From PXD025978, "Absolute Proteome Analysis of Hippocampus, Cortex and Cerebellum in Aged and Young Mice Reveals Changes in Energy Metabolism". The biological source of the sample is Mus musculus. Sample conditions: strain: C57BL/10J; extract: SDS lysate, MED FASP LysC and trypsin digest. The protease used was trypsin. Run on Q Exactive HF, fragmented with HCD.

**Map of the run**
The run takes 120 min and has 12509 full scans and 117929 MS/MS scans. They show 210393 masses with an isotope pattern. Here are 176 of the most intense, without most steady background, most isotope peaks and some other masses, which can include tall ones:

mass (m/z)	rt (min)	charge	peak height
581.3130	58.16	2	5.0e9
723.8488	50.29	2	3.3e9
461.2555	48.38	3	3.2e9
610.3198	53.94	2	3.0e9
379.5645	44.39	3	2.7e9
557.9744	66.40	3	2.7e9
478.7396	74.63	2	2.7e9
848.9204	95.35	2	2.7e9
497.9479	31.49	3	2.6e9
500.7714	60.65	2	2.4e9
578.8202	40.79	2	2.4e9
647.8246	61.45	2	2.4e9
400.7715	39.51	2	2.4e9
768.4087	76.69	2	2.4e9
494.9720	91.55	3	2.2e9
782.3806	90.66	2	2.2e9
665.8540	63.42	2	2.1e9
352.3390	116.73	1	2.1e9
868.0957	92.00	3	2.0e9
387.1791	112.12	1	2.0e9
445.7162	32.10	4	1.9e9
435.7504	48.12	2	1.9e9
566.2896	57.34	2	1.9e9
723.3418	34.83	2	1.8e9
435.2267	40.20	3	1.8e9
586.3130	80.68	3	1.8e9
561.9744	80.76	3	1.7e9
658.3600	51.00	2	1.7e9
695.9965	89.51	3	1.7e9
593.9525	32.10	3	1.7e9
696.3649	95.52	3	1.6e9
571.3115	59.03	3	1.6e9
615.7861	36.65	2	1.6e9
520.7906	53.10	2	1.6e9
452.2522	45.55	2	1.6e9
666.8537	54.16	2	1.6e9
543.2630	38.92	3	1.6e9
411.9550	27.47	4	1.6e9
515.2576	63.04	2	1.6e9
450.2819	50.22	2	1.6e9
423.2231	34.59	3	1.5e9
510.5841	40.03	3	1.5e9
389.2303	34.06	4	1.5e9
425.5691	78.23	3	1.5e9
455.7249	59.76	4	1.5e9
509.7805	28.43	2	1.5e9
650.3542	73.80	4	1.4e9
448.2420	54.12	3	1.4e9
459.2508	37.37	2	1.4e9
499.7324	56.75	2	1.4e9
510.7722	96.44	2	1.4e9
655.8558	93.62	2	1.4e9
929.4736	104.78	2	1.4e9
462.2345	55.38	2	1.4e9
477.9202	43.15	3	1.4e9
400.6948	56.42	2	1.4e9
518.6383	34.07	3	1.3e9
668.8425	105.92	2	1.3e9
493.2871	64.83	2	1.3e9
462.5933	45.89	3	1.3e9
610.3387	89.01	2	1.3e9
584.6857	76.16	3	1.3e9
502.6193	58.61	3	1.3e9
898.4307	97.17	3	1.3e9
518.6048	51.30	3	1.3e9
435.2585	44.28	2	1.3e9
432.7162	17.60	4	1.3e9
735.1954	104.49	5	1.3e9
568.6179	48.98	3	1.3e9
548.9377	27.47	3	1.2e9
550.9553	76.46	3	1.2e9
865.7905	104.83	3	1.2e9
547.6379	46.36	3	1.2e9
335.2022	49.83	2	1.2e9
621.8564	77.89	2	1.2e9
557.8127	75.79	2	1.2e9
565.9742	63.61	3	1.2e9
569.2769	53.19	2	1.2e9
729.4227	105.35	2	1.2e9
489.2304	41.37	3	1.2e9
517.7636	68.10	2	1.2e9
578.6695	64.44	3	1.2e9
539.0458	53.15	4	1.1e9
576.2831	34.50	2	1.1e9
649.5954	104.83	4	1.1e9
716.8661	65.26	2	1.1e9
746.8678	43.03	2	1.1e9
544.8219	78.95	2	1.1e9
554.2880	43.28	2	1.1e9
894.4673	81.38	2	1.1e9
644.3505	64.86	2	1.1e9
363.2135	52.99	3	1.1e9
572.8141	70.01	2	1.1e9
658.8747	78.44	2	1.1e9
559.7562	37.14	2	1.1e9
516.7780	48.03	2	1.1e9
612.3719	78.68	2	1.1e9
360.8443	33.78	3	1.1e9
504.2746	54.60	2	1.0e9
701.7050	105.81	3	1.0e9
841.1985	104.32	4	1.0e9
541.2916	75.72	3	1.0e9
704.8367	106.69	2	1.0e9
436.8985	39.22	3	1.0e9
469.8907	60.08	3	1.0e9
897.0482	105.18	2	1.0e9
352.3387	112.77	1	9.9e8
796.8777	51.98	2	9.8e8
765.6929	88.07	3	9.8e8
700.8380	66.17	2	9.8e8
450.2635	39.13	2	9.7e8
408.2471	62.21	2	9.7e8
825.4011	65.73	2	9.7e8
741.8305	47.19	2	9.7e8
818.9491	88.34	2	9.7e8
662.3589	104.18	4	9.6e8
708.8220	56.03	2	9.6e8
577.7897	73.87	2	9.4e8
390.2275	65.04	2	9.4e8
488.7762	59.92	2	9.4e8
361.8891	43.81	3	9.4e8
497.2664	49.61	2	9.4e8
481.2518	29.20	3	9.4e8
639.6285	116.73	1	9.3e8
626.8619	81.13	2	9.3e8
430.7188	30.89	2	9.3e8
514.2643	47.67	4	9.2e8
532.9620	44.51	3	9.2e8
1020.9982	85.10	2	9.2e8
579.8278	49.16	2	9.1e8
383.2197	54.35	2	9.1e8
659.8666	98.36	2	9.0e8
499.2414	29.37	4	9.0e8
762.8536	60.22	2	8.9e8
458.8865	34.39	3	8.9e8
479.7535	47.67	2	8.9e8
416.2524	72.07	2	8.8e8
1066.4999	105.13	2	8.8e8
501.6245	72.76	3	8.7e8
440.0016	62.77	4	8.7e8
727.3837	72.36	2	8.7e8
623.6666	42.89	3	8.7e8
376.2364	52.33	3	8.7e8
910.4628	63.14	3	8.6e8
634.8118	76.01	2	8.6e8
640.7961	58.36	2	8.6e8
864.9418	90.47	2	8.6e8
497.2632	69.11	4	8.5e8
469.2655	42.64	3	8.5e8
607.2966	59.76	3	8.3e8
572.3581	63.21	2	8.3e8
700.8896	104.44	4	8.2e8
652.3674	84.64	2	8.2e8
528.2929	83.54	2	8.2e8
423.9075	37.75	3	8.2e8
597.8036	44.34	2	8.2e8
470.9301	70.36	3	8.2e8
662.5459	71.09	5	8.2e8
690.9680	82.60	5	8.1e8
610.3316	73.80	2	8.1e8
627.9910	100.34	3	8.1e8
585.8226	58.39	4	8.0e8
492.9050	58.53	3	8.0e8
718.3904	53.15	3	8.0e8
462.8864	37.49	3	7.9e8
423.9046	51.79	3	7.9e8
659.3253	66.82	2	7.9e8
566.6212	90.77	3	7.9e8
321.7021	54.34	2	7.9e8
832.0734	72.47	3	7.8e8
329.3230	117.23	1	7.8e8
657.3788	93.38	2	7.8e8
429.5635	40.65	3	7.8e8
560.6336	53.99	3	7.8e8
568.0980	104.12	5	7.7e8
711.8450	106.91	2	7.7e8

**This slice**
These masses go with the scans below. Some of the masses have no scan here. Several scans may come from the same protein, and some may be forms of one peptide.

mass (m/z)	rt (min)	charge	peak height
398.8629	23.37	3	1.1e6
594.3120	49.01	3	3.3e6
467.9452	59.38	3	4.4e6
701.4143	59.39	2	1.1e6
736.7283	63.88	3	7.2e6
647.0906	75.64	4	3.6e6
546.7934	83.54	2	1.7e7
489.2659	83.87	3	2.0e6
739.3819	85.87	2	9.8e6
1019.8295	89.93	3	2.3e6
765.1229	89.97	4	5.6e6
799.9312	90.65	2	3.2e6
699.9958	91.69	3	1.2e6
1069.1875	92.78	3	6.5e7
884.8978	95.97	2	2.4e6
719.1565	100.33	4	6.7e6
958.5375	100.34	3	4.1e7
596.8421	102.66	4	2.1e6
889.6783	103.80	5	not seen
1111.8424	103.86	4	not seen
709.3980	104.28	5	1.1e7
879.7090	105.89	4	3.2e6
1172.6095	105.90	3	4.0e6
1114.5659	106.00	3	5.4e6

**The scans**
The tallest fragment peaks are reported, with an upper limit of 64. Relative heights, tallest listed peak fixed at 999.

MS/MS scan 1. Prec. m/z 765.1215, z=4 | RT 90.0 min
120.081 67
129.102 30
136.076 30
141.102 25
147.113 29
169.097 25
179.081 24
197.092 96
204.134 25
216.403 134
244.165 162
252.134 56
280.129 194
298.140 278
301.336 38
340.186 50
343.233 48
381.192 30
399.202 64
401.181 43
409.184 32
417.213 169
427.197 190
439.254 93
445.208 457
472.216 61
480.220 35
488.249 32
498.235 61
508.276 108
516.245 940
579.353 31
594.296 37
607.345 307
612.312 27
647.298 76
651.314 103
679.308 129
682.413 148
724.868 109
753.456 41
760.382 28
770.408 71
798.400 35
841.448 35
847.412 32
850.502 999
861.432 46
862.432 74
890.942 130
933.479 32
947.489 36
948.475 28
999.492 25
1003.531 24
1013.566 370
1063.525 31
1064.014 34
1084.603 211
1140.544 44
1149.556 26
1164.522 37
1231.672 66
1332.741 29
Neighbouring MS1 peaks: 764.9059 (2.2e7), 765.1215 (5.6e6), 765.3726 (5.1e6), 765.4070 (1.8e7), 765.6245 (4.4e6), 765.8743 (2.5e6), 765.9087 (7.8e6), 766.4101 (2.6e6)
Fragment assignments:
y(1) +K 147.113
y(2) +G 204.134
y(6) 647.298
y(7) +L 760.382
y(8) +T 861.432
y(11) +CEA 1164.522
b(8) 1003.531
b(10)++ +YG 612.312
b(12)++ +PQ 724.868
b(13)++ +F 798.400
b(14)++ +Q 862.432
b(15)++ +G 890.942
b(15)+++ 594.296
b(16)++ +I 947.489
b(20)++ 1149.556
b(22)+++ +LE 847.412
y(1)-H2O 129.102
b(20)-H2O++ 1140.544
imm F 120.081
imm Y 136.076
Possible identities:
1. ELRLRGYDYGPQFQGICEATLEGEQGK - 0.90
Protein: Fatty acid synthase (Fasn, P19096)

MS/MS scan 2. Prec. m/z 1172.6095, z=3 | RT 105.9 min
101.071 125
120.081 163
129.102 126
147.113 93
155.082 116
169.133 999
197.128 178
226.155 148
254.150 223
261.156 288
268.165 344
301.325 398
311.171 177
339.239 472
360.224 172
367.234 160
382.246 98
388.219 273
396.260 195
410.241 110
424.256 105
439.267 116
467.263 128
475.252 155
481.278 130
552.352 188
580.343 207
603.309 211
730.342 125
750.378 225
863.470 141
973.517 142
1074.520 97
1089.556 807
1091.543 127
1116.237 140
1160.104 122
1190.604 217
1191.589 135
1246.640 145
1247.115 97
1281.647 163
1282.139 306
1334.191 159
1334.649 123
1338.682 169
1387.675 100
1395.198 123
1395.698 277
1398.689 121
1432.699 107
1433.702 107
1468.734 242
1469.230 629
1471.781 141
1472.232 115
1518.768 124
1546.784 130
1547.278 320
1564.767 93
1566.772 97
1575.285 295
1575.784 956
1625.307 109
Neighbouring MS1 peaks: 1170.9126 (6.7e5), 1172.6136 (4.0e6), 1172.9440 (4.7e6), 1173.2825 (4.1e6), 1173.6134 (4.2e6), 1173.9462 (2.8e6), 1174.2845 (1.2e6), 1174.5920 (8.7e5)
Fragment assignments:
y(1) +K 147.113
y(2) +N 261.156
y(3) +V 360.224
y(4) +D 475.252
y(5) +Q 603.309
y(6) +F 750.378
y(7) +L 863.470
y(9) +PE 1089.556
y(10) +T 1190.604
y(12) +NQ 1432.699
y(18)++ 1074.520
y(22)++ 1281.647
y(24)++ +NL 1395.198
y(25)++ +F 1468.734
y(27)++ +GV 1546.784
y(28)++ +G 1575.285
b(3) +LGP 268.165
b(4) +V 367.234
b(5) +G 424.256
b(6) +G 481.278
b(7) +V 580.343
y(1)-H2O 129.102
y(28)-NH3++ 1566.772
a(4) 339.239
a(5) 396.260
a(7) 552.352
internal GPV 254.150
internal GPVG 311.171
internal PVGGV 410.241
internal PELFQD 730.342
imm Q 101.071
imm F 120.081
y(22)++ 13C 1282.139
y(24)++ 13C 1395.698
y(12) 13C 1433.702
y(25)++ 13C 1469.230
y(27)++ 13C 1547.278
y(28)++ 13C 1575.784
Possible identities:
1. LGPVGGVFNLAMVLRDAMLENQTPELFQDVNK - 0.99
Protein: Fatty acid synthase (Fasn, P19096)

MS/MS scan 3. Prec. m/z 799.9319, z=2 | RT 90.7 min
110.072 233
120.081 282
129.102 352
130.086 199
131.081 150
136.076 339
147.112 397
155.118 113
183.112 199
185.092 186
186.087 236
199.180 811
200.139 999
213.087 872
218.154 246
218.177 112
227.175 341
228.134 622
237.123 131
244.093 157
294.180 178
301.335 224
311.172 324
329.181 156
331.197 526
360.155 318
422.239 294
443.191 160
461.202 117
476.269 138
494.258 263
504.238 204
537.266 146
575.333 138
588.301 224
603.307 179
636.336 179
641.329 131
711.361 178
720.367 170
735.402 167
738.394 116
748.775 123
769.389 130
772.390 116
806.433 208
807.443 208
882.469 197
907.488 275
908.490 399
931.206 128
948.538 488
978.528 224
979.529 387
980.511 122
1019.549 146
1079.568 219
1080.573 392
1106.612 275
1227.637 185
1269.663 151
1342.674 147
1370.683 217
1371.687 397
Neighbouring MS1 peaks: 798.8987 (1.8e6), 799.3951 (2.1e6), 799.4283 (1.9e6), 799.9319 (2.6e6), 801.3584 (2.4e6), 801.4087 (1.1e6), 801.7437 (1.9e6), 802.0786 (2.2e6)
Fragment assignments: no ion series assigned
Possible identities: no peptide assigned
A peptide near this m/z would explain some peaks: SAPDFTATAVVDGAFK/2 at m/z 798.90, with y(1) 147.112, y(2) 294.180, y(4) 422.239, y(5) 537.266, y(6) 636.336, y(7) 735.402, y(9) 907.488, y(10) 978.528, y(11) 1079.568

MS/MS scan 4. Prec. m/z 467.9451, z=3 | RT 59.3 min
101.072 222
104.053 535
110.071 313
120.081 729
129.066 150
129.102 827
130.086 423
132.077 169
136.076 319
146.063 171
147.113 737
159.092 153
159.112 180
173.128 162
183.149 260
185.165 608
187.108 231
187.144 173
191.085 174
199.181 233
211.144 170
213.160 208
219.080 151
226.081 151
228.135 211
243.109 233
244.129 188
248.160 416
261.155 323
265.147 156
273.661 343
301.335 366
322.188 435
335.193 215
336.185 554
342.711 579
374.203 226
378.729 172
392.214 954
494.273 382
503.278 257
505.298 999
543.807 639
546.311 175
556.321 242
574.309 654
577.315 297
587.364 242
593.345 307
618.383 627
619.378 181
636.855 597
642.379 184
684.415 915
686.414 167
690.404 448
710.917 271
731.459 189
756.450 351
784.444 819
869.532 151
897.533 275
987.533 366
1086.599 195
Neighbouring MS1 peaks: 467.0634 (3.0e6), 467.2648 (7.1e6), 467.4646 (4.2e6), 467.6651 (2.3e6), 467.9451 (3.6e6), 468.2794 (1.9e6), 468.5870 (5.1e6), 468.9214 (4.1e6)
Fragment assignments:
y(1) +K 147.113
y(2) +T 248.160
y(3) +S 335.193
y(4) +G 392.214
y(5) +I 505.298
y(6) +L 618.383
y(7) +L 731.459
b(4) 503.278
b(5) +A 574.309
b(6)++ +P 336.185
b(7) +L 784.444
b(8) +L 897.533
y(1)-H2O 129.102
y(1)-NH3 130.086
y(3)-H2O++ 159.092
y(4)-H2O 374.203
a(5) 546.311
a(7) 756.450
a(8) 869.532
imm Q 101.072
imm F 120.081
Possible identities:
1. AFRQAPLLIGSTK - 0.99
Protein: Fatty acid synthase (Fasn, P19096)

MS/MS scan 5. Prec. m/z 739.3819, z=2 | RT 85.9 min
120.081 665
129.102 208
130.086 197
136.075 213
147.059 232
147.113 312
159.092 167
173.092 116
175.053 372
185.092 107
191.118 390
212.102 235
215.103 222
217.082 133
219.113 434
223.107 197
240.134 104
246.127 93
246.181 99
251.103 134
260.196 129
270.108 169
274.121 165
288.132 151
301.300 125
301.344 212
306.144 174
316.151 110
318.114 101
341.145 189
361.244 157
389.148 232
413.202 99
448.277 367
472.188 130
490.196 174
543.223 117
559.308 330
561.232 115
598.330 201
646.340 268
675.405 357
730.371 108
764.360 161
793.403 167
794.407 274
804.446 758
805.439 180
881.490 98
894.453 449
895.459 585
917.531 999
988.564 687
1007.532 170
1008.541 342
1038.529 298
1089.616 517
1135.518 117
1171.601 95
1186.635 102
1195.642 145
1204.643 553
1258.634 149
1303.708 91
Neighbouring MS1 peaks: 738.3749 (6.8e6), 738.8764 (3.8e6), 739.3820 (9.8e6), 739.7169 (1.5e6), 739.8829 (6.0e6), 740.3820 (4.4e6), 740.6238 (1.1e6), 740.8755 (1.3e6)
Fragment assignments:
y(1) +K 147.113
y(2) +L 260.196
y(3) +T 361.244
y(4) +S 448.277
y(6) +NL 675.405
y(7) +E 804.446
y(8) +L 917.531
y(9) +A 988.564
y(10) +T 1089.616
y(11) +D 1204.643
y(12) +V 1303.708
b(2) +AC 175.053
b(3) +V 274.121
b(4) +D 389.148
b(5) +T 490.196
b(6) +A 561.232
y(1)-H2O 129.102
y(1)-NH3 130.086
y(11)-H2O 1186.635
b(5)-H2O 472.188
b(6)-H2O 543.223
a(2) 147.059
a(3) 246.127
prec-H2O++ 730.371
internal TA 173.092
internal VD 215.103
internal DT 217.082
internal VDT 316.151
internal CVD 318.114
Possible identities:
1. ACVDTALENLSTLK - 0.99
Protein: Fatty acid synthase (Fasn, P19096)

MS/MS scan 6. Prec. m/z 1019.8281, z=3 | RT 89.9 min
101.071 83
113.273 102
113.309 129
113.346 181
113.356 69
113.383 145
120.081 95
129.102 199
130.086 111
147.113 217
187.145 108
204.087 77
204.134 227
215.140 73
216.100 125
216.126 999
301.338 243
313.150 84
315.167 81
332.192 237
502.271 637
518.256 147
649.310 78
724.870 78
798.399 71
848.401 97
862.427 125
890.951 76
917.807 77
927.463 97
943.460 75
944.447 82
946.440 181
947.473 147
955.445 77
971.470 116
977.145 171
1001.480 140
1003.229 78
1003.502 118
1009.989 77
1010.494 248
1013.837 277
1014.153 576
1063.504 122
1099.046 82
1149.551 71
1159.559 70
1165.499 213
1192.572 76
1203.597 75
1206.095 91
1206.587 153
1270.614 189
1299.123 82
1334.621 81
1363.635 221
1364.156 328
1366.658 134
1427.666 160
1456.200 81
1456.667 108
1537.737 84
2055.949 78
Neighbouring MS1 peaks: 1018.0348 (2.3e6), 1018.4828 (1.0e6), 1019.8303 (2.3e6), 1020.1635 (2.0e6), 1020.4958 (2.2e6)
The same neutral mass as scan 1, at another charge and at about the same time. The peaks in common include that scan's b(12)++, b(13)++, b(14)++, b(15)++, b(16)++, b(20)++, y(1) and y(2).
Fragment assignments:
y(1) +K 147.113
y(2) +G 204.134
y(3) +Q 332.192
y(5) +GE 518.256
y(13) 1334.621
y(18)++ 946.440
b(8)++ 502.271
b(12)++ 724.870
b(13)++ +F 798.399
b(14)++ +Q 862.427
b(15)++ +G 890.951
b(16)++ +I 947.473
b(18)++ +CE 1063.504
b(19)++ +A 1099.046
b(20)++ +T 1149.551
b(21)++ +L 1206.095
b(22)++ +E 1270.614
b(23)++ +G 1299.123
b(24)++ +E 1363.635
b(25)++ +Q 1427.666
b(26)++ +G 1456.200
y(1)-H2O 129.102
y(1)-NH3 130.086
y(3)-NH3 315.167
b(10)-NH3 1206.587
a(2) 215.140
prec-H2O+++ 1013.837
prec-NH3+++ 1014.153
imm Q 101.071
imm F 120.081
Possible identities:
1. ELRLRGYDYGPQFQGICEATLEGEQGK - 0.99
Protein: Fatty acid synthase (Fasn, P19096)

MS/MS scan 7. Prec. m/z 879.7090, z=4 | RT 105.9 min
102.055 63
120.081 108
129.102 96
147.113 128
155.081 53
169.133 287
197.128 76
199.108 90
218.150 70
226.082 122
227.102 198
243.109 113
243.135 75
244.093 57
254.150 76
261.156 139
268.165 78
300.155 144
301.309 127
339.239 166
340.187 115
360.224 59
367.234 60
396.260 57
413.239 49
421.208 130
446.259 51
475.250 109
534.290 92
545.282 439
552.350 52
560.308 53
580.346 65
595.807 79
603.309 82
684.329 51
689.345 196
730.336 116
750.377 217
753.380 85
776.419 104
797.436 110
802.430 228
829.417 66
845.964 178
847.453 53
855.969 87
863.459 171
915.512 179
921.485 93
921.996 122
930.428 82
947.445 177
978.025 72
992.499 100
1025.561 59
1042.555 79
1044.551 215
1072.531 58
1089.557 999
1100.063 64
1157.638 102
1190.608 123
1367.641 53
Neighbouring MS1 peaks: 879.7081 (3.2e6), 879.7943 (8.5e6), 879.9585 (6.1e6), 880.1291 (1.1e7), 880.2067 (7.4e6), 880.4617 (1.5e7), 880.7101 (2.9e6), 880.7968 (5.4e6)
The same neutral mass as scan 2, in a different charge state and at about the same time. Recurring here: scan 2's y(2), y(3), y(4), y(5), y(6), y(7), y(9) and y(10).
Fragment assignments:
y(1) +K 147.113
y(2) +N 261.156
y(3) +V 360.224
y(4) +D 475.250
y(5) +Q 603.309
y(6) +F 750.377
y(7) +L 863.459
y(8) +E 992.499
y(9) +P 1089.557
y(9)++ 545.282
y(10) +T 1190.608
y(10)++ 595.807
b(3) +LGP 268.165
b(4) +V 367.234
b(7) +GGV 580.346
b(17)++ 855.969
b(18)++ +M 921.485
b(19)++ +L 978.025
b(20)++ +E 1042.555
y(1)-H2O 129.102
y(9)-NH3 1072.531
b(17)-NH3++ 847.453
a(4) 339.239
a(7) 552.350
internal GP 155.081
internal PV-CO 169.133
internal PV 197.128
internal TP 199.108
internal EN-H2O 226.082
internal PE 227.102
internal NQ 243.109
internal LE 243.135
internal EN 244.093
internal GPV 254.150
internal PEL 340.187
internal PELFQD 730.336
imm E 102.055
imm F 120.081
Possible identities:
1. LGPVGGVFNLAMVLRDAMLENQTPELFQDVNK - 0.99
Protein: Fatty acid synthase (Fasn, P19096)

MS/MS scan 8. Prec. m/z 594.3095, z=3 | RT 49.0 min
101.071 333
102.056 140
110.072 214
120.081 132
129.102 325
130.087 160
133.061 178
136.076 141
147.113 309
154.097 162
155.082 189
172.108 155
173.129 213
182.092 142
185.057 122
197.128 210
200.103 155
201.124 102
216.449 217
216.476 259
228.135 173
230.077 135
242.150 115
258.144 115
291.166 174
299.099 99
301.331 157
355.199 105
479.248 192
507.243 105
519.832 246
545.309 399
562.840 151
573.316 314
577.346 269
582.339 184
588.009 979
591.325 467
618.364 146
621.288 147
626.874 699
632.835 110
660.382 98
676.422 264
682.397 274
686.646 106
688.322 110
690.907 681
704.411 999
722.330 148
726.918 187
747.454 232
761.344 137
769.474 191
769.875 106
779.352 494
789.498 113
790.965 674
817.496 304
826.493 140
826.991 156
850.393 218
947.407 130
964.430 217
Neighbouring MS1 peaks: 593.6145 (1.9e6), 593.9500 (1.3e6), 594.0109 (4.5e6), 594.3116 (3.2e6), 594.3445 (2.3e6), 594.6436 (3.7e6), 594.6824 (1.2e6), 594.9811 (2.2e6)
Fragment assignments:
y(1) +K 147.113
y(3) +GS 291.166
y(5) +TD 507.243
y(6) +N 621.288
y(7) +T 722.330
y(8) +G 779.352
y(9) +A 850.393
y(10) +N 964.430
b(5) 591.325
b(6) +I 704.411
b(7) +L 817.496
y(1)-H2O 129.102
y(1)-NH3 130.087
y(8)-H2O 761.344
y(10)-NH3 947.407
b(2)-NH3++ 120.081
b(5)-H2O 573.316
a(7) 789.498
imm Y 136.076
Possible identities:
1. RVYATILNAGTNTDGSK - 0.99
Protein: Fatty acid synthase (Fasn, P19096)

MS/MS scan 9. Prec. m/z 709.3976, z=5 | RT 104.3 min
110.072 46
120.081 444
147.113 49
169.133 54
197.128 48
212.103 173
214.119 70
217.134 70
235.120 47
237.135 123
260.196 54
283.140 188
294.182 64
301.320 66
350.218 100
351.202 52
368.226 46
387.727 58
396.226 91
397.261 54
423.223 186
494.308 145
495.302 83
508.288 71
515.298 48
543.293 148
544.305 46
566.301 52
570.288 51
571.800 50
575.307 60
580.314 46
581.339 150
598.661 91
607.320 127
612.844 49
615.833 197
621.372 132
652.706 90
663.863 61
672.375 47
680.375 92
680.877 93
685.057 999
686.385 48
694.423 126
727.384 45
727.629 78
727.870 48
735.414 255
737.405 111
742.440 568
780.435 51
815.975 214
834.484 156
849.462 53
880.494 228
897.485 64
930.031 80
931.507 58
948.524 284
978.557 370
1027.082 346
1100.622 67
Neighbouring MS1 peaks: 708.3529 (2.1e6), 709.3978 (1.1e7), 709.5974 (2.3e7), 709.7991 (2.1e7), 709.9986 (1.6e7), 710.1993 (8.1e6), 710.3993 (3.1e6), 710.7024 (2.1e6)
Fragment assignments:
y(1) +K 147.113
y(2) +I 260.196
y(4) +PH 494.308
y(5) +S 581.339
y(6) +I 694.423
y(14)++ 742.440
y(15)++ +F 815.975
y(16)++ +E 880.494
y(17)++ +V 930.031
y(18)++ +P 978.557
y(18)+++ 652.706
y(19)++ +P 1027.082
y(19)+++ 685.057
y(20)++ +F 1100.622
b(2) +VH 237.135
b(3) +L 350.218
b(5) +TG 508.288
b(6) +I 621.372
b(7) +N 735.414
b(8) +V 834.484
b(9) +N 948.524
b(11)++ +PN 580.314
b(12)++ +A 615.833
b(13)++ +L 672.375
b(4)-H2O++ 217.134
b(9)-NH3 931.507
b(11)-NH3++ 571.800
b(12)-NH3++ 607.320
b(13)-NH3++ 663.863
internal PV-CO 169.133
internal PV 197.128
internal NP 212.103
internal NV 214.119
internal PH 235.120
internal PNA 283.140
internal PPV 294.182
internal PNAL 396.226
internal PPVE 423.223
internal PNALF 543.293
internal PPVEF 570.288
imm H 110.072
imm F 120.081
Possible identities:
1. VHLTGINVNPNALFPPVEFPAPRGTPLISPHIK - 0.99
Protein: Fatty acid synthase (Fasn, P19096)

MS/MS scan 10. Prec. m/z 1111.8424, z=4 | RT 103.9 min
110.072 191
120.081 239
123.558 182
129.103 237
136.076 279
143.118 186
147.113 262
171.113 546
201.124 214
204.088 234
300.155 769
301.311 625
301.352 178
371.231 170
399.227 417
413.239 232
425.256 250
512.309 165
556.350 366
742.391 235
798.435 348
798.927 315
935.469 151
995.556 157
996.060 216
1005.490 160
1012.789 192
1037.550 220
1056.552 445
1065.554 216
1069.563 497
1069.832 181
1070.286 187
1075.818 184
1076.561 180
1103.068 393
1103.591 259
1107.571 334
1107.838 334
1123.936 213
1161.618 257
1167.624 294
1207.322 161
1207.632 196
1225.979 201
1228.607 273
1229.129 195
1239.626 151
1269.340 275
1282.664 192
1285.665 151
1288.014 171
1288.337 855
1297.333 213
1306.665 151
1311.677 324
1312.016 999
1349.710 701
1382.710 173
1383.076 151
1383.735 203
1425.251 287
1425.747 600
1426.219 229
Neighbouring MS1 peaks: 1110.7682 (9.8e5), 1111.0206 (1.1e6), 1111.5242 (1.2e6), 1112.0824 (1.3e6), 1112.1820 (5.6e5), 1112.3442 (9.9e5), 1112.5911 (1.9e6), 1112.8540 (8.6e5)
Fragment assignments:
y(1) +K 147.113
y(5) 556.350
y(7)++ +RH 425.256
y(18)++ 1056.552
y(25)++ 1425.251
y(32)+++ 1225.979
y(34)+++ +GE 1288.014
y(35)+++ +A 1311.677
b(2) +VA 171.113
b(3) +E 300.155
b(4) +V 399.227
b(5) +L 512.309
b(11) 1076.561
b(12) +Y 1239.626
b(15)++ +SRI 798.435
b(19)++ 995.556
b(30)+++ 1103.591
y(1)-H2O 129.103
y(12)-H2O 1382.710
a(2) 143.118
a(4) 371.231
prec-NH3++++ 1107.571
internal AEVL 413.239
imm H 110.072
imm Y 136.076
b(19)++ 13C 996.060
y(35)+++ 13C 1312.016
y(25)++ 13C 1425.747
Possible identities:
1. VAEVLAGEGHLYSRIPALLNTQPMLQLEYTATDRHPQALK - 0.90
Protein: Fatty acid synthase (Fasn, P19096)

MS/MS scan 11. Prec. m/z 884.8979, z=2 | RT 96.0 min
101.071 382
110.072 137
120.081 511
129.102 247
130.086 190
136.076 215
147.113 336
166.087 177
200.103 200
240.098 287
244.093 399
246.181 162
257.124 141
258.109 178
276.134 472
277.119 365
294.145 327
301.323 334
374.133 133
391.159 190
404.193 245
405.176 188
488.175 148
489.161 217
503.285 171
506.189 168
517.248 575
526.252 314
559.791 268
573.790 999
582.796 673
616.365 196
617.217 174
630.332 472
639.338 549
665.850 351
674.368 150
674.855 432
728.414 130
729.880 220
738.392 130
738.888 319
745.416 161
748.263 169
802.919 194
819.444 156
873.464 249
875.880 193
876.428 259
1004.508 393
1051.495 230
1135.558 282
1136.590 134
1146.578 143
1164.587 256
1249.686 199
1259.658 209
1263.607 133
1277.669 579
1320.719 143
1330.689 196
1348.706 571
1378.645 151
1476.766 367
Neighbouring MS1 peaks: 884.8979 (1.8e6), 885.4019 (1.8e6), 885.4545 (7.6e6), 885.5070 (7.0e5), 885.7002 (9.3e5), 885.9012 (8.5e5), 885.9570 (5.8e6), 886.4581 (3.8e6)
Fragment assignments:
y(1) +K 147.113
y(2) +V 246.181
y(4) +QE 503.285
y(5) +I 616.365
y(6) +E 745.416
y(7) +Q 873.464
y(8) +M 1004.508
y(9) +M 1135.558
y(10) +Q 1263.607
y(11) +D 1378.645
b(2) +QD 244.093
b(3) +F 391.159
b(4) +D 506.189
y(1)-H2O 129.102
y(1)-NH3 130.086
b(3)-NH3 374.133
b(4)-H2O 488.175
b(4)-NH3 489.161
b(5)-NH3 617.217
b(6)-NH3 748.263
a(1) 101.071
prec-H2O++ 875.880
imm F 120.081
Possible identities:
1. QDFDQMMQEIQEVK - 0.99
Protein: Proton-coupled zinc antiporter SLC30A9, mitochondrial (Slc30a9, Q5IRJ6)

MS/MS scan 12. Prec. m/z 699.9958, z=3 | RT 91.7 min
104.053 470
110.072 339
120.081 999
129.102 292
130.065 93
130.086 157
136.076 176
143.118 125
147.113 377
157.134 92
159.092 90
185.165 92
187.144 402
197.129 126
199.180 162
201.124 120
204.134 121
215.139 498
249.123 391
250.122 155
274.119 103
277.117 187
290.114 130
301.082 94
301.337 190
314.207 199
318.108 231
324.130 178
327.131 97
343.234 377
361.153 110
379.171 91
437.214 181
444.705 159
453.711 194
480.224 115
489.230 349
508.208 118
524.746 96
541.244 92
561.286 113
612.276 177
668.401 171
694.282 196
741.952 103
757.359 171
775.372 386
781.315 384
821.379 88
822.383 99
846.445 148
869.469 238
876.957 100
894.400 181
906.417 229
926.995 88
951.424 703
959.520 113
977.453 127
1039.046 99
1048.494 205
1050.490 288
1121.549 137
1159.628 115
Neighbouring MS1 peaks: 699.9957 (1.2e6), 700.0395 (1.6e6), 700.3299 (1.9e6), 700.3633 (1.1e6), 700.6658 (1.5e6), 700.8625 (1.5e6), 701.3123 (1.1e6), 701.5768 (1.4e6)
Fragment assignments:
y(1) +K 147.113
y(2) +C 250.122
y(4) +EE 508.208
y(5) +W 694.282
y(6) +S 781.315
y(7) +L 894.400
y(8) +G 951.424
y(9) +V 1050.490
b(3) +DAH 324.130
b(4) +L 437.214
b(8) 775.372
b(9) +M 906.417
b(9)++ 453.711
b(10) +A 977.453
b(10)++ 489.230
b(11) +A 1048.494
b(11)++ 524.746
y(1)-H2O 129.102
y(1)-NH3 130.086
y(3)-H2O 361.153
y(16)-H2O++ 822.383
b(8)-H2O 757.359
b(9)-H2O++ 444.705
b(10)-H2O++ 480.224
internal LS 201.124
internal SW 274.119
internal PPGSMA 541.244
imm M 104.053
imm H 110.072
imm W 159.092
Possible identities:
1. DAHLPPGSMAAVGLSWEECK - 0.99
Protein: Fatty acid synthase (Fasn, P19096)
Further peaks fit a co-eluting peptide: TLVLSCVSPDNVNSPEVPVK/3 at m/z 699.70, with b(2) 215.139, b(3) 314.207, y(3) 343.234, y(6) 668.401, y(8) 869.469

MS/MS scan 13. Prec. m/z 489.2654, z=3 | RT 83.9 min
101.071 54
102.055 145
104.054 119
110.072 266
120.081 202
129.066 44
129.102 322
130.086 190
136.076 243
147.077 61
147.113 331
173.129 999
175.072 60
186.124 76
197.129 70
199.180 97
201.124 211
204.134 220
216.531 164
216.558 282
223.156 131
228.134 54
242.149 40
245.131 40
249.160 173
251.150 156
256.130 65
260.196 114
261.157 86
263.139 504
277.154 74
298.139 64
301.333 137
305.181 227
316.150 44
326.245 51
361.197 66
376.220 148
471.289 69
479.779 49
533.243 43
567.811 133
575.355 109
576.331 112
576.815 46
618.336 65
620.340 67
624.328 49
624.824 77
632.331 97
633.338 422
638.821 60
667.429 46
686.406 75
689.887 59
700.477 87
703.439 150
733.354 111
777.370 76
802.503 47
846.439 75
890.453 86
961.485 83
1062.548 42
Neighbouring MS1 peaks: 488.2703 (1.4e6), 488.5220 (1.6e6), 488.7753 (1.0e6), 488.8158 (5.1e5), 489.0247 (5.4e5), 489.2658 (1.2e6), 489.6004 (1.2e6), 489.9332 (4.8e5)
Fragment assignments:
y(1) +K 147.113
y(2) +G 204.134
y(3) +T 305.181
y(4) +A 376.220
y(6) +ML 620.340
y(11)++ 633.338
y(12)++ +L 689.887
b(2) +SL 201.124
b(5) +NFR 618.336
b(6) +D 733.354
b(7) +I 846.439
y(1)-H2O 129.102
y(1)-NH3 130.086
y(2)-H2O 186.124
y(5)-H2O 471.289
y(11)-H2O++ 624.328
y(11)-NH3++ 624.824
b(3)-NH3 298.139
a(2) 173.129
internal LN 228.134
internal IM 245.131
imm M 104.054
imm F 120.081
Possible identities:
1. SLNFRDIMLATGK - 0.99
Protein: Fatty acid synthase (Fasn, P19096)

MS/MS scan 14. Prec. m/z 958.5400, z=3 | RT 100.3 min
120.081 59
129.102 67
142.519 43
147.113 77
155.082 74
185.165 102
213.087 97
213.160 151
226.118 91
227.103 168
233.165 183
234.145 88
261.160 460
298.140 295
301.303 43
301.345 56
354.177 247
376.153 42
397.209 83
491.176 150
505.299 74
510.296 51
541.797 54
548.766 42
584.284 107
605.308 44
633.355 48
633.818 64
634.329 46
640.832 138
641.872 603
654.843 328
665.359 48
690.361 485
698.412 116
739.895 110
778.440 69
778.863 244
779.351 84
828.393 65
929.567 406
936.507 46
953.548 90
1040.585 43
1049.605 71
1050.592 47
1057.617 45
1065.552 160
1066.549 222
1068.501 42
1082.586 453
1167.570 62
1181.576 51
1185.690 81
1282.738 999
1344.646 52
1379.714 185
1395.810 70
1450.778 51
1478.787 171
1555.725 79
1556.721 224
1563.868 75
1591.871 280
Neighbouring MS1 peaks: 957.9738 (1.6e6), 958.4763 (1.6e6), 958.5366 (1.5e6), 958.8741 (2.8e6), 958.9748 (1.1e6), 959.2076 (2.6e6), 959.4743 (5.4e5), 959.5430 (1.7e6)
Fragment assignments:
y(1) +K 147.113
y(2) +S 234.145
y(5) +SAI 505.299
y(9) 929.567
y(10) +Q 1057.617
y(12) +GA 1185.690
y(13) +P 1282.738
y(13)++ 641.872
y(14) +L 1395.810
y(14)++ 698.412
b(2) +VL 213.160
b(8) 953.548
b(9) +E 1082.586
b(9)++ 541.797
b(11)++ +PE 654.843
b(12) +A 1379.714
b(12)++ 690.361
b(13) +V 1478.787
b(13)++ 739.895
b(14) +L 1591.871
y(1)-H2O 129.102
y(13)-NH3++ 633.355
b(8)-NH3 936.507
b(9)-NH3 1065.552
a(2) 185.165
a(14) 1563.868
internal PG 155.082
internal QP 226.118
internal EP 227.103
internal PEA 298.140
internal PGAQ 354.177
internal PEAV 397.209
internal PEAVL 510.296
Possible identities:
1. VLVQVREEEPEAVLPGAQPTLISAISK - 0.99
Protein: Fatty acid synthase (Fasn, P19096)

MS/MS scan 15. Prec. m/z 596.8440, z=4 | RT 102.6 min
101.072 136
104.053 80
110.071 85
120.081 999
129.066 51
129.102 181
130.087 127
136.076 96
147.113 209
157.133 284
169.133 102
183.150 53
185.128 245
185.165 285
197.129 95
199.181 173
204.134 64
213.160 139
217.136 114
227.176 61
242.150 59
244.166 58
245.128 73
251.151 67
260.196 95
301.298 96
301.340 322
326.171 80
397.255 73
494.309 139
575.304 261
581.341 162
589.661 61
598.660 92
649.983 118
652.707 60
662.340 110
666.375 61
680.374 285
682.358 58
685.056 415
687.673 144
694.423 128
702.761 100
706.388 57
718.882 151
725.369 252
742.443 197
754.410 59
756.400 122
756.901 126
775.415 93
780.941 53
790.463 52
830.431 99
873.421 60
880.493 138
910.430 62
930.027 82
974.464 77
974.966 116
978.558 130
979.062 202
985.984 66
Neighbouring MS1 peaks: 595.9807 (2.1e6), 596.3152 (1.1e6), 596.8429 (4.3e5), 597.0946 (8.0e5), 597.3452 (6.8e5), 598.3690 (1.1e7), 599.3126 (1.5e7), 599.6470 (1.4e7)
Against scan 9, the neutral mass is about 1158.60 Da lighter. The peaks in common include scan 9's y(5), y(6), y(14)++, y(16)++, y(17)++, y(18)++, y(18)+++ and y(19)+++.
Fragment assignments:
y(1) +K 147.113
y(2) +I 260.196
y(3) +H 397.255
y(4) +P 494.309
y(5) +S 581.341
y(6) +I 694.423
y(14)++ 742.443
y(16)++ +EF 880.493
y(17)++ +V 930.027
y(18)++ +P 978.558
y(18)+++ 652.707
y(19)+++ +P 685.056
b(2) +AL 185.128
b(7) 754.410
y(1)-H2O 129.102
y(1)-NH3 130.087
a(2) 157.133
internal PV-CO 169.133
internal PV 197.129
internal LI-CO 199.181
internal LI 227.176
internal FP 245.128
internal HI 251.151
internal PVE 326.171
imm H 110.071
imm F 120.081
y(18)++ 13C 979.062
Possible identities:
1. ALFPPVEFPAPRGTPLISPHIK - 0.99
Protein: Fatty acid synthase (Fasn, P19096)

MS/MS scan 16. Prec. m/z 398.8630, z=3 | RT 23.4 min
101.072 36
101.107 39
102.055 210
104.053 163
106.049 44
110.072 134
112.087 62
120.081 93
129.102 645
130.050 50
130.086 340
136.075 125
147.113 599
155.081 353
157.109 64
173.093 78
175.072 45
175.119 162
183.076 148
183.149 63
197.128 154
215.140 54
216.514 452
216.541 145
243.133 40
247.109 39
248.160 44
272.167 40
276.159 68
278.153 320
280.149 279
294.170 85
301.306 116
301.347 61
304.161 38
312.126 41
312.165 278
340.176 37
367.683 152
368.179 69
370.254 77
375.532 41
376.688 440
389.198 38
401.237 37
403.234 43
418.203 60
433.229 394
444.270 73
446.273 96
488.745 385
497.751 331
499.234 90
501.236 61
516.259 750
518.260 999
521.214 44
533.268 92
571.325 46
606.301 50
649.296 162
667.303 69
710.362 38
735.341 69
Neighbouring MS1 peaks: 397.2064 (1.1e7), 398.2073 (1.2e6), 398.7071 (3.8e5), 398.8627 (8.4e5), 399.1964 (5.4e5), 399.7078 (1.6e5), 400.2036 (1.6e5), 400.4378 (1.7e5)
Fragment assignments:
y(1) +R 175.119
y(2) +E 304.161
y(4)++ +YR 312.165
y(5)++ +E 376.688
y(6)++ +I 433.229
y(7)++ +E 497.751
y(8)++ +A 533.268
y(1)-H2O 157.109
y(4)-NH3 606.301
y(5)-NH3 735.341
y(5)-H2O++ 367.683
y(5)-NH3++ 368.179
y(7)-H2O++ 488.745
b(2)-H2O 183.076
a(1) 102.055
a(2) 173.093
imm R-NH3 112.087
imm Y 136.075
Possible identities:
1. EAEIEYRER - 0.99
Protein: Proton-coupled zinc antiporter SLC30A9, mitochondrial (Slc30a9, Q5IRJ6)

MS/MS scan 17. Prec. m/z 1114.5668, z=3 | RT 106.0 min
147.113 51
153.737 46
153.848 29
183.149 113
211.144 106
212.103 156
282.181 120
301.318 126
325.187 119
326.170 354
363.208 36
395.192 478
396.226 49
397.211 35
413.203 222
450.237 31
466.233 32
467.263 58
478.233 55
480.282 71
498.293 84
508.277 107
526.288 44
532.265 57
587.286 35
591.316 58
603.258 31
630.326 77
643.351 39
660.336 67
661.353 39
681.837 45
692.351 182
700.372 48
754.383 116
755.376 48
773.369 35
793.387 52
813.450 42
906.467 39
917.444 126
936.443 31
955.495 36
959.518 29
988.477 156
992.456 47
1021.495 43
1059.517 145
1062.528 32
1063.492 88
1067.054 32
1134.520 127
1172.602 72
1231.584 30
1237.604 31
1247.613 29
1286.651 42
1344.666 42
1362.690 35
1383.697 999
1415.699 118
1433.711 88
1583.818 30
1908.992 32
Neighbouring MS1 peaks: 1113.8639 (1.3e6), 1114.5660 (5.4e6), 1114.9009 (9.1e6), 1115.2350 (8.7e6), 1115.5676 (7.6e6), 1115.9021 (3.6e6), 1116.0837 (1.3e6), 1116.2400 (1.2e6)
Fragment assignments:
y(1) +K 147.113
y(3) +CI 363.208
y(4) +D 478.233
y(5) +I 591.316
y(6) +Y 754.383
y(7) +Y 917.444
y(8) +A 988.477
y(9) +A 1059.517
y(10) +L 1172.602
y(11) +N 1286.651
y(12) +P 1383.697
y(12)++ 692.351
y(14) +SI 1583.818
y(16)++ +LD 906.467
y(17) +P 1908.992
b(5) 498.293
b(6) +Y 661.353
b(9) +GLQ 959.518
b(10) +C 1062.528
b(14) 1433.711
y(23)-NH3++ 1247.613
b(3)-H2O 282.181
b(5)-H2O 480.282
b(6)-H2O 643.351
b(7)-H2O 700.372
b(8)-H2O 813.450
b(13)-H2O 1344.666
b(14)-H2O 1415.699
internal PL-CO 183.149
internal PL 211.144
internal PN 212.103
internal IPN 325.187
internal PLD 326.170
internal PNLA 396.226
internal APLD 397.211
internal PLDS 413.203
internal PNLAA 467.263
internal PLDSI 526.288
internal PNLAAY 630.326
internal PTYGLQ 660.336
Possible identities:
1. LSVPTYGLQCTQAAPLDSIPNLAAYYIDCIK - 0.99
Protein: Fatty acid synthase (Fasn, P19096)

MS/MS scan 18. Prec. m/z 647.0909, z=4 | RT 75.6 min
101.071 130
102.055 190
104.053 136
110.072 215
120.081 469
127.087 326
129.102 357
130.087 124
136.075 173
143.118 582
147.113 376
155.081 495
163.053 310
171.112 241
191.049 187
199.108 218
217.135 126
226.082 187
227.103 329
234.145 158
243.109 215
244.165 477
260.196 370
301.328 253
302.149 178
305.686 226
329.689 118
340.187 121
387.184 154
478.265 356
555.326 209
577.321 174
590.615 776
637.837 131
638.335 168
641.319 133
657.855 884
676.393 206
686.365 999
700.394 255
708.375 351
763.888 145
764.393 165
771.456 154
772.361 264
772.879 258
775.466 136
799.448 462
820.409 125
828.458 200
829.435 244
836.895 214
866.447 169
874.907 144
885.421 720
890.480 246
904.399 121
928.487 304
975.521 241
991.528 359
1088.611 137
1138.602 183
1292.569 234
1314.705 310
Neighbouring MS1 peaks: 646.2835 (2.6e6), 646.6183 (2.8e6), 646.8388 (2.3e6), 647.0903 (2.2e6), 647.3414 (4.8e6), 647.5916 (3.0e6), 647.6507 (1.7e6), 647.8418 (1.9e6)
Fragment assignments:
y(1) +K 147.113
y(2) +P 244.165
y(6) 700.394
y(7) +Q 828.458
y(8) +F 975.521
y(9) +L 1088.611
y(11) +PE 1314.705
y(11)++ 657.855
y(12)++ +T 708.375
y(14)++ +NQ 829.435
b(5) 555.326
b(6) +M 686.365
b(7) +L 799.448
b(8) +E 928.487
y(1)-H2O 129.102
y(1)-NH3 130.087
y(13)-NH3++ 763.888
a(7) 771.456
internal TP-CO 171.112
internal TP 199.108
internal PE 227.103
internal NQ 243.109
internal PEL 340.187
imm Q 101.071
imm E 102.055
imm M 104.053
imm F 120.081
y(13)-NH3++ 13C 764.393
Possible identities:
1. VLRDAMLENQTPELFQDVNKPK - 0.99
Protein: Fatty acid synthase (Fasn, P19096)

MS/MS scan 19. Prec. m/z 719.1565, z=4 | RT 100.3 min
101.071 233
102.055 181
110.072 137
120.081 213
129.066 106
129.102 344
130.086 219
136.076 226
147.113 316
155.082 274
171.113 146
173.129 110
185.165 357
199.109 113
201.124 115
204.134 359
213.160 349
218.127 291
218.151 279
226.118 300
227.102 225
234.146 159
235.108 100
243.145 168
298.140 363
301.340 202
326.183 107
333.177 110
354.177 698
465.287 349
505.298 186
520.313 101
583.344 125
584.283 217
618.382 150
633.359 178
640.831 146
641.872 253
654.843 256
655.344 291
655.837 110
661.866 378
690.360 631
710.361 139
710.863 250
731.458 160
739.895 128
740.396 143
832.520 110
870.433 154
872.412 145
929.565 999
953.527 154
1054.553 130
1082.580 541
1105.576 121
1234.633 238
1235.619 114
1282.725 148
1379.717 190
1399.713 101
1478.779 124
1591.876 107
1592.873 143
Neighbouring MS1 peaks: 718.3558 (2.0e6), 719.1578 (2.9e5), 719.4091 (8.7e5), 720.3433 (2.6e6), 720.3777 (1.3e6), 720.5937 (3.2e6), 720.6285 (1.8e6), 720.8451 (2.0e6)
Same neutral mass as scan 14, at another charge and at about the same time. The peaks in common include scan 14's b(13)++, b(14), y(1), y(2), y(5), y(9), y(13) and y(13)++.
Fragment assignments:
y(1) +K 147.113
y(2) +S 234.146
y(5) +SAI 505.298
y(6) +I 618.382
y(7) +L 731.458
y(8) +T 832.520
y(9) +P 929.565
y(9)++ 465.287
y(13) 1282.725
y(13)++ 641.872
b(2) +VL 213.160
b(9) 1082.580
b(11)++ +PE 654.843
b(12) +A 1379.717
b(12)++ 690.360
b(13) +V 1478.779
b(13)++ 739.895
b(14) +L 1591.876
y(1)-H2O 129.102
y(1)-NH3 130.086
y(4)-NH3++ 201.124
y(10)-H2O++ 520.313
y(13)-NH3++ 633.359
a(2) 185.165
internal GA 129.066
internal PG 155.082
internal AV 171.113
internal PT 199.109
internal QP 226.118
internal EP 227.102
internal PEA 298.140
internal PGAQ 354.177
internal PTLISA 583.344
imm Q 101.071
imm E 102.055
b(11)++ 13C 655.344
b(13)++ 13C 740.396
b(14) 13C 1592.873
Possible identities:
1. VLVQVREEEPEAVLPGAQPTLISAISK - 0.99
Protein: Fatty acid synthase (Fasn, P19096)

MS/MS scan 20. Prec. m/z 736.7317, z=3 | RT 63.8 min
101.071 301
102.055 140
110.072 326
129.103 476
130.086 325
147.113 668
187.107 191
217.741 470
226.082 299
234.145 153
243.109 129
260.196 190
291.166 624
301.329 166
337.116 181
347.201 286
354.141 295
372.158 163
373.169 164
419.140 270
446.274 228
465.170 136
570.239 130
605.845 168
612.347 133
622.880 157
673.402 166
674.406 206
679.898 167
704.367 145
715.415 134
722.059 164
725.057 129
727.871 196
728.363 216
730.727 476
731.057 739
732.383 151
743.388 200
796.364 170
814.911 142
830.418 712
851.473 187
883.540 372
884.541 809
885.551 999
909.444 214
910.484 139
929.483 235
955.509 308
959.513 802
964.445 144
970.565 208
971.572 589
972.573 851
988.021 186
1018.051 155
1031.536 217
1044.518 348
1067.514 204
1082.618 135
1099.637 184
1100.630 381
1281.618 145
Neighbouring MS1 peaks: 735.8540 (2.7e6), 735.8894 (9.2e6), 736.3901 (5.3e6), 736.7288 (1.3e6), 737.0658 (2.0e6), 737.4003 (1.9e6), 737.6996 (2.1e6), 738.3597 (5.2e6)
Fragment assignments:
y(1) +K 147.113
y(2) +S 234.145
y(3) +G 291.166
b(11)++ 622.880
b(12)++ +N 679.898
b(13)++ +A 715.415
b(16)++ +GTN 851.473
b(18)++ +TD 959.513
b(19)++ +G 988.021
b(20)++ +S 1031.536
y(1)-H2O 129.103
y(1)-NH3 130.086
prec-H2O+++ 730.727
prec-NH3+++ 731.057
internal NAG 243.109
Possible identities:
1. SLARRVYATILNAGTNTDGSK - 0.90
Protein: Fatty acid synthase (Fasn, P19096)
Further peaks fit a co-eluting peptide: ENQQSPINIVTAR/2 at m/z 735.39, with y(3) 347.201, y(4) 446.274, y(6) 673.402, y(8) 883.540, y(9) 970.565

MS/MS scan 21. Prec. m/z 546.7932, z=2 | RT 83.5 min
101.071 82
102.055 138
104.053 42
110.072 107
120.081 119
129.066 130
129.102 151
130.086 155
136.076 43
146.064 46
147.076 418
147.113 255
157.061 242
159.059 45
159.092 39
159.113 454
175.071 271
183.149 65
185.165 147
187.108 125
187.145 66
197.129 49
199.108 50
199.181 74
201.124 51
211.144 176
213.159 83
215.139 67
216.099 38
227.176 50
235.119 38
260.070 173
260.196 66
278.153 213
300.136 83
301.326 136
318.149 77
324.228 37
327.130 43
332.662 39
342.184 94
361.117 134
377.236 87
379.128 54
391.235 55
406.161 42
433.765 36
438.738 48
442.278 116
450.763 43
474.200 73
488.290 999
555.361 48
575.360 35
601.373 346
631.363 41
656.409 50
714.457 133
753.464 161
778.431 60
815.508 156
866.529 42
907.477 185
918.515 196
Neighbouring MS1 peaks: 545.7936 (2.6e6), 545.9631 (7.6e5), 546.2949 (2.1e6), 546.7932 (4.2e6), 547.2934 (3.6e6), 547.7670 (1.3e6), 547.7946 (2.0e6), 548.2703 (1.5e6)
Fragment assignments:
y(1) +K 147.113
y(2) +M 278.153
y(3) +L 391.235
y(4) +P 488.290
y(5) +I 601.373
y(6) +I 714.457
y(7) +T 815.508
y(8) +C 918.515
b(2) +SS 175.071
b(4) +CT 379.128
y(1)-H2O 129.102
y(1)-NH3 130.086
b(2)-H2O 157.061
b(3)-H2O 260.070
b(4)-H2O 361.117
b(5)-H2O 474.200
a(2) 147.076
internal IP-CO 183.149
internal TI-CO 187.145
internal TI-H2O 197.129
internal II-CO 199.181
internal IP 211.144
internal TI 215.139
internal II 227.176
internal CTI-H2O 300.136
internal CTI 318.149
internal IIP 324.228
internal PLM 342.184
imm M 104.053
Possible identities:
1. SSCTIIPLMK - 0.99
Protein: Fatty acid synthase (Fasn, P19096)
Further peaks fit a co-eluting peptide: EPLPTLPLGR/2 at m/z 546.82, with y(4) 442.278, y(5) 555.361, y(6) 656.409, y(7) 753.464

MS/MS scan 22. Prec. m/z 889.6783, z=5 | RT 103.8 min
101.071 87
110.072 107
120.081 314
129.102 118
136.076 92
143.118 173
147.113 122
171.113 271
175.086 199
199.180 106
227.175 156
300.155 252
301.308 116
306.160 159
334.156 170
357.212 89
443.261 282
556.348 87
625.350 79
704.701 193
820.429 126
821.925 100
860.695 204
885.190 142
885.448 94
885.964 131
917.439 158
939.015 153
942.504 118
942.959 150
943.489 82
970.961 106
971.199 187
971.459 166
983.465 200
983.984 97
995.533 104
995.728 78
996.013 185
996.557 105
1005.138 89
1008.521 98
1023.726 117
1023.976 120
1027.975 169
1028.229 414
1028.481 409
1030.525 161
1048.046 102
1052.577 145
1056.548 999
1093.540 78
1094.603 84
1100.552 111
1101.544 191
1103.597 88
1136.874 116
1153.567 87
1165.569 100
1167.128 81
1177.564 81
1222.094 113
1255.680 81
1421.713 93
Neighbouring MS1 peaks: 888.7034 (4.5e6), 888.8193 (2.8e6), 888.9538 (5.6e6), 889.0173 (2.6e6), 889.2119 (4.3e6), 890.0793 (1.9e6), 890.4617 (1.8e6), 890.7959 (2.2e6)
Same neutral mass as scan 10, in a different charge state and at about the same time. Shared peaks include that scan's b(2), b(3), b(30)+++, y(1), y(5) and y(18)++.
Fragment assignments:
y(1) +K 147.113
y(5) 556.348
y(14)++ 821.925
y(15)++ +Q 885.964
y(16)++ +L 942.504
y(18)++ +PM 1056.548
y(18)+++ 704.701
b(2) +VA 171.113
b(3) +E 300.155
b(18)++ 939.015
b(20)++ +LN 1052.577
b(22)++ +TQ 1167.128
b(30)+++ 1103.597
y(1)-H2O 129.102
y(18)-NH3++ 1048.046
b(21)-NH3++ 1094.603
a(2) 143.118
imm Q 101.071
imm H 110.072
imm Y 136.076
Possible identities:
1. VAEVLAGEGHLYSRIPALLNTQPMLQLEYTATDRHPQALK - 0.90
Protein: Fatty acid synthase (Fasn, P19096)

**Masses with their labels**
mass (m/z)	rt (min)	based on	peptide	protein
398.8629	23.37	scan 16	EAEIEYRER	Slc30a9
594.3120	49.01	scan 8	RVYATILNAGTNTDGSK	Fasn
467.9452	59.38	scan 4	AFRQAPLLIGSTK	Fasn
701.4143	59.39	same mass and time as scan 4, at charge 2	AFRQAPLLIGSTK	Fasn
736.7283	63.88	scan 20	SLARRVYATILNAGTNTDGSK	Fasn
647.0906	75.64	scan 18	VLRDAMLENQTPELFQDVNKPK	Fasn
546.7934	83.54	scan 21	SSCTIIPLMK	Fasn
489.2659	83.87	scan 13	SLNFRDIMLATGK	Fasn
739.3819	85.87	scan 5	ACVDTALENLSTLK	Fasn
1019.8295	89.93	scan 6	ELRLRGYDYGPQFQGICEATLEGEQGK	Fasn
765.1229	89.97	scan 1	ELRLRGYDYGPQFQGICEATLEGEQGK	Fasn
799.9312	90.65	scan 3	no label	-
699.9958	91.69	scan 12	DAHLPPGSMAAVGLSWEECK	Fasn
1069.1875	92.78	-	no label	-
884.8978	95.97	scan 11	QDFDQMMQEIQEVK	Slc30a9
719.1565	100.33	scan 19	VLVQVREEEPEAVLPGAQPTLISAISK	Fasn
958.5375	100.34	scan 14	VLVQVREEEPEAVLPGAQPTLISAISK	Fasn
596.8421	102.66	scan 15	ALFPPVEFPAPRGTPLISPHIK	Fasn
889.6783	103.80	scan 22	VAEVLAGEGHLYSRIPALLNTQPMLQLEYTATDRHPQALK	Fasn
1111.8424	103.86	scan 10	VAEVLAGEGHLYSRIPALLNTQPMLQLEYTATDRHPQALK	Fasn
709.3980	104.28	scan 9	VHLTGINVNPNALFPPVEFPAPRGTPLISPHIK	Fasn
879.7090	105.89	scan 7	LGPVGGVFNLAMVLRDAMLENQTPELFQDVNK	Fasn
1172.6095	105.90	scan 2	LGPVGGVFNLAMVLRDAMLENQTPELFQDVNK	Fasn
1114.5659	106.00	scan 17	LSVPTYGLQCTQAAPLDSIPNLAAYYIDCIK	Fasn

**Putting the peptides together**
- Scans 1, 2, 4, 5, 6, 7, 8, 9, 10, 12, 13, 14, 15, 17, 18, 19, 20, 21 and 22: 15 peptides of Fatty acid synthase (Fasn, P19096). These scans cover residues 237-257, 314-326, 612-631, 777-786, 803-835, 994-1020, 1221-1234, 1237-1276, 1563-1575, 1845-1871, 1955-1988 and 2257-2287 of its 2504 residues.
- Scans 11 and 16: 2 peptides of Proton-coupled zinc antiporter SLC30A9, mitochondrial (Slc30a9, Q5IRJ6). These scans cover residues 195-203 and 508-521 of its 567 residues.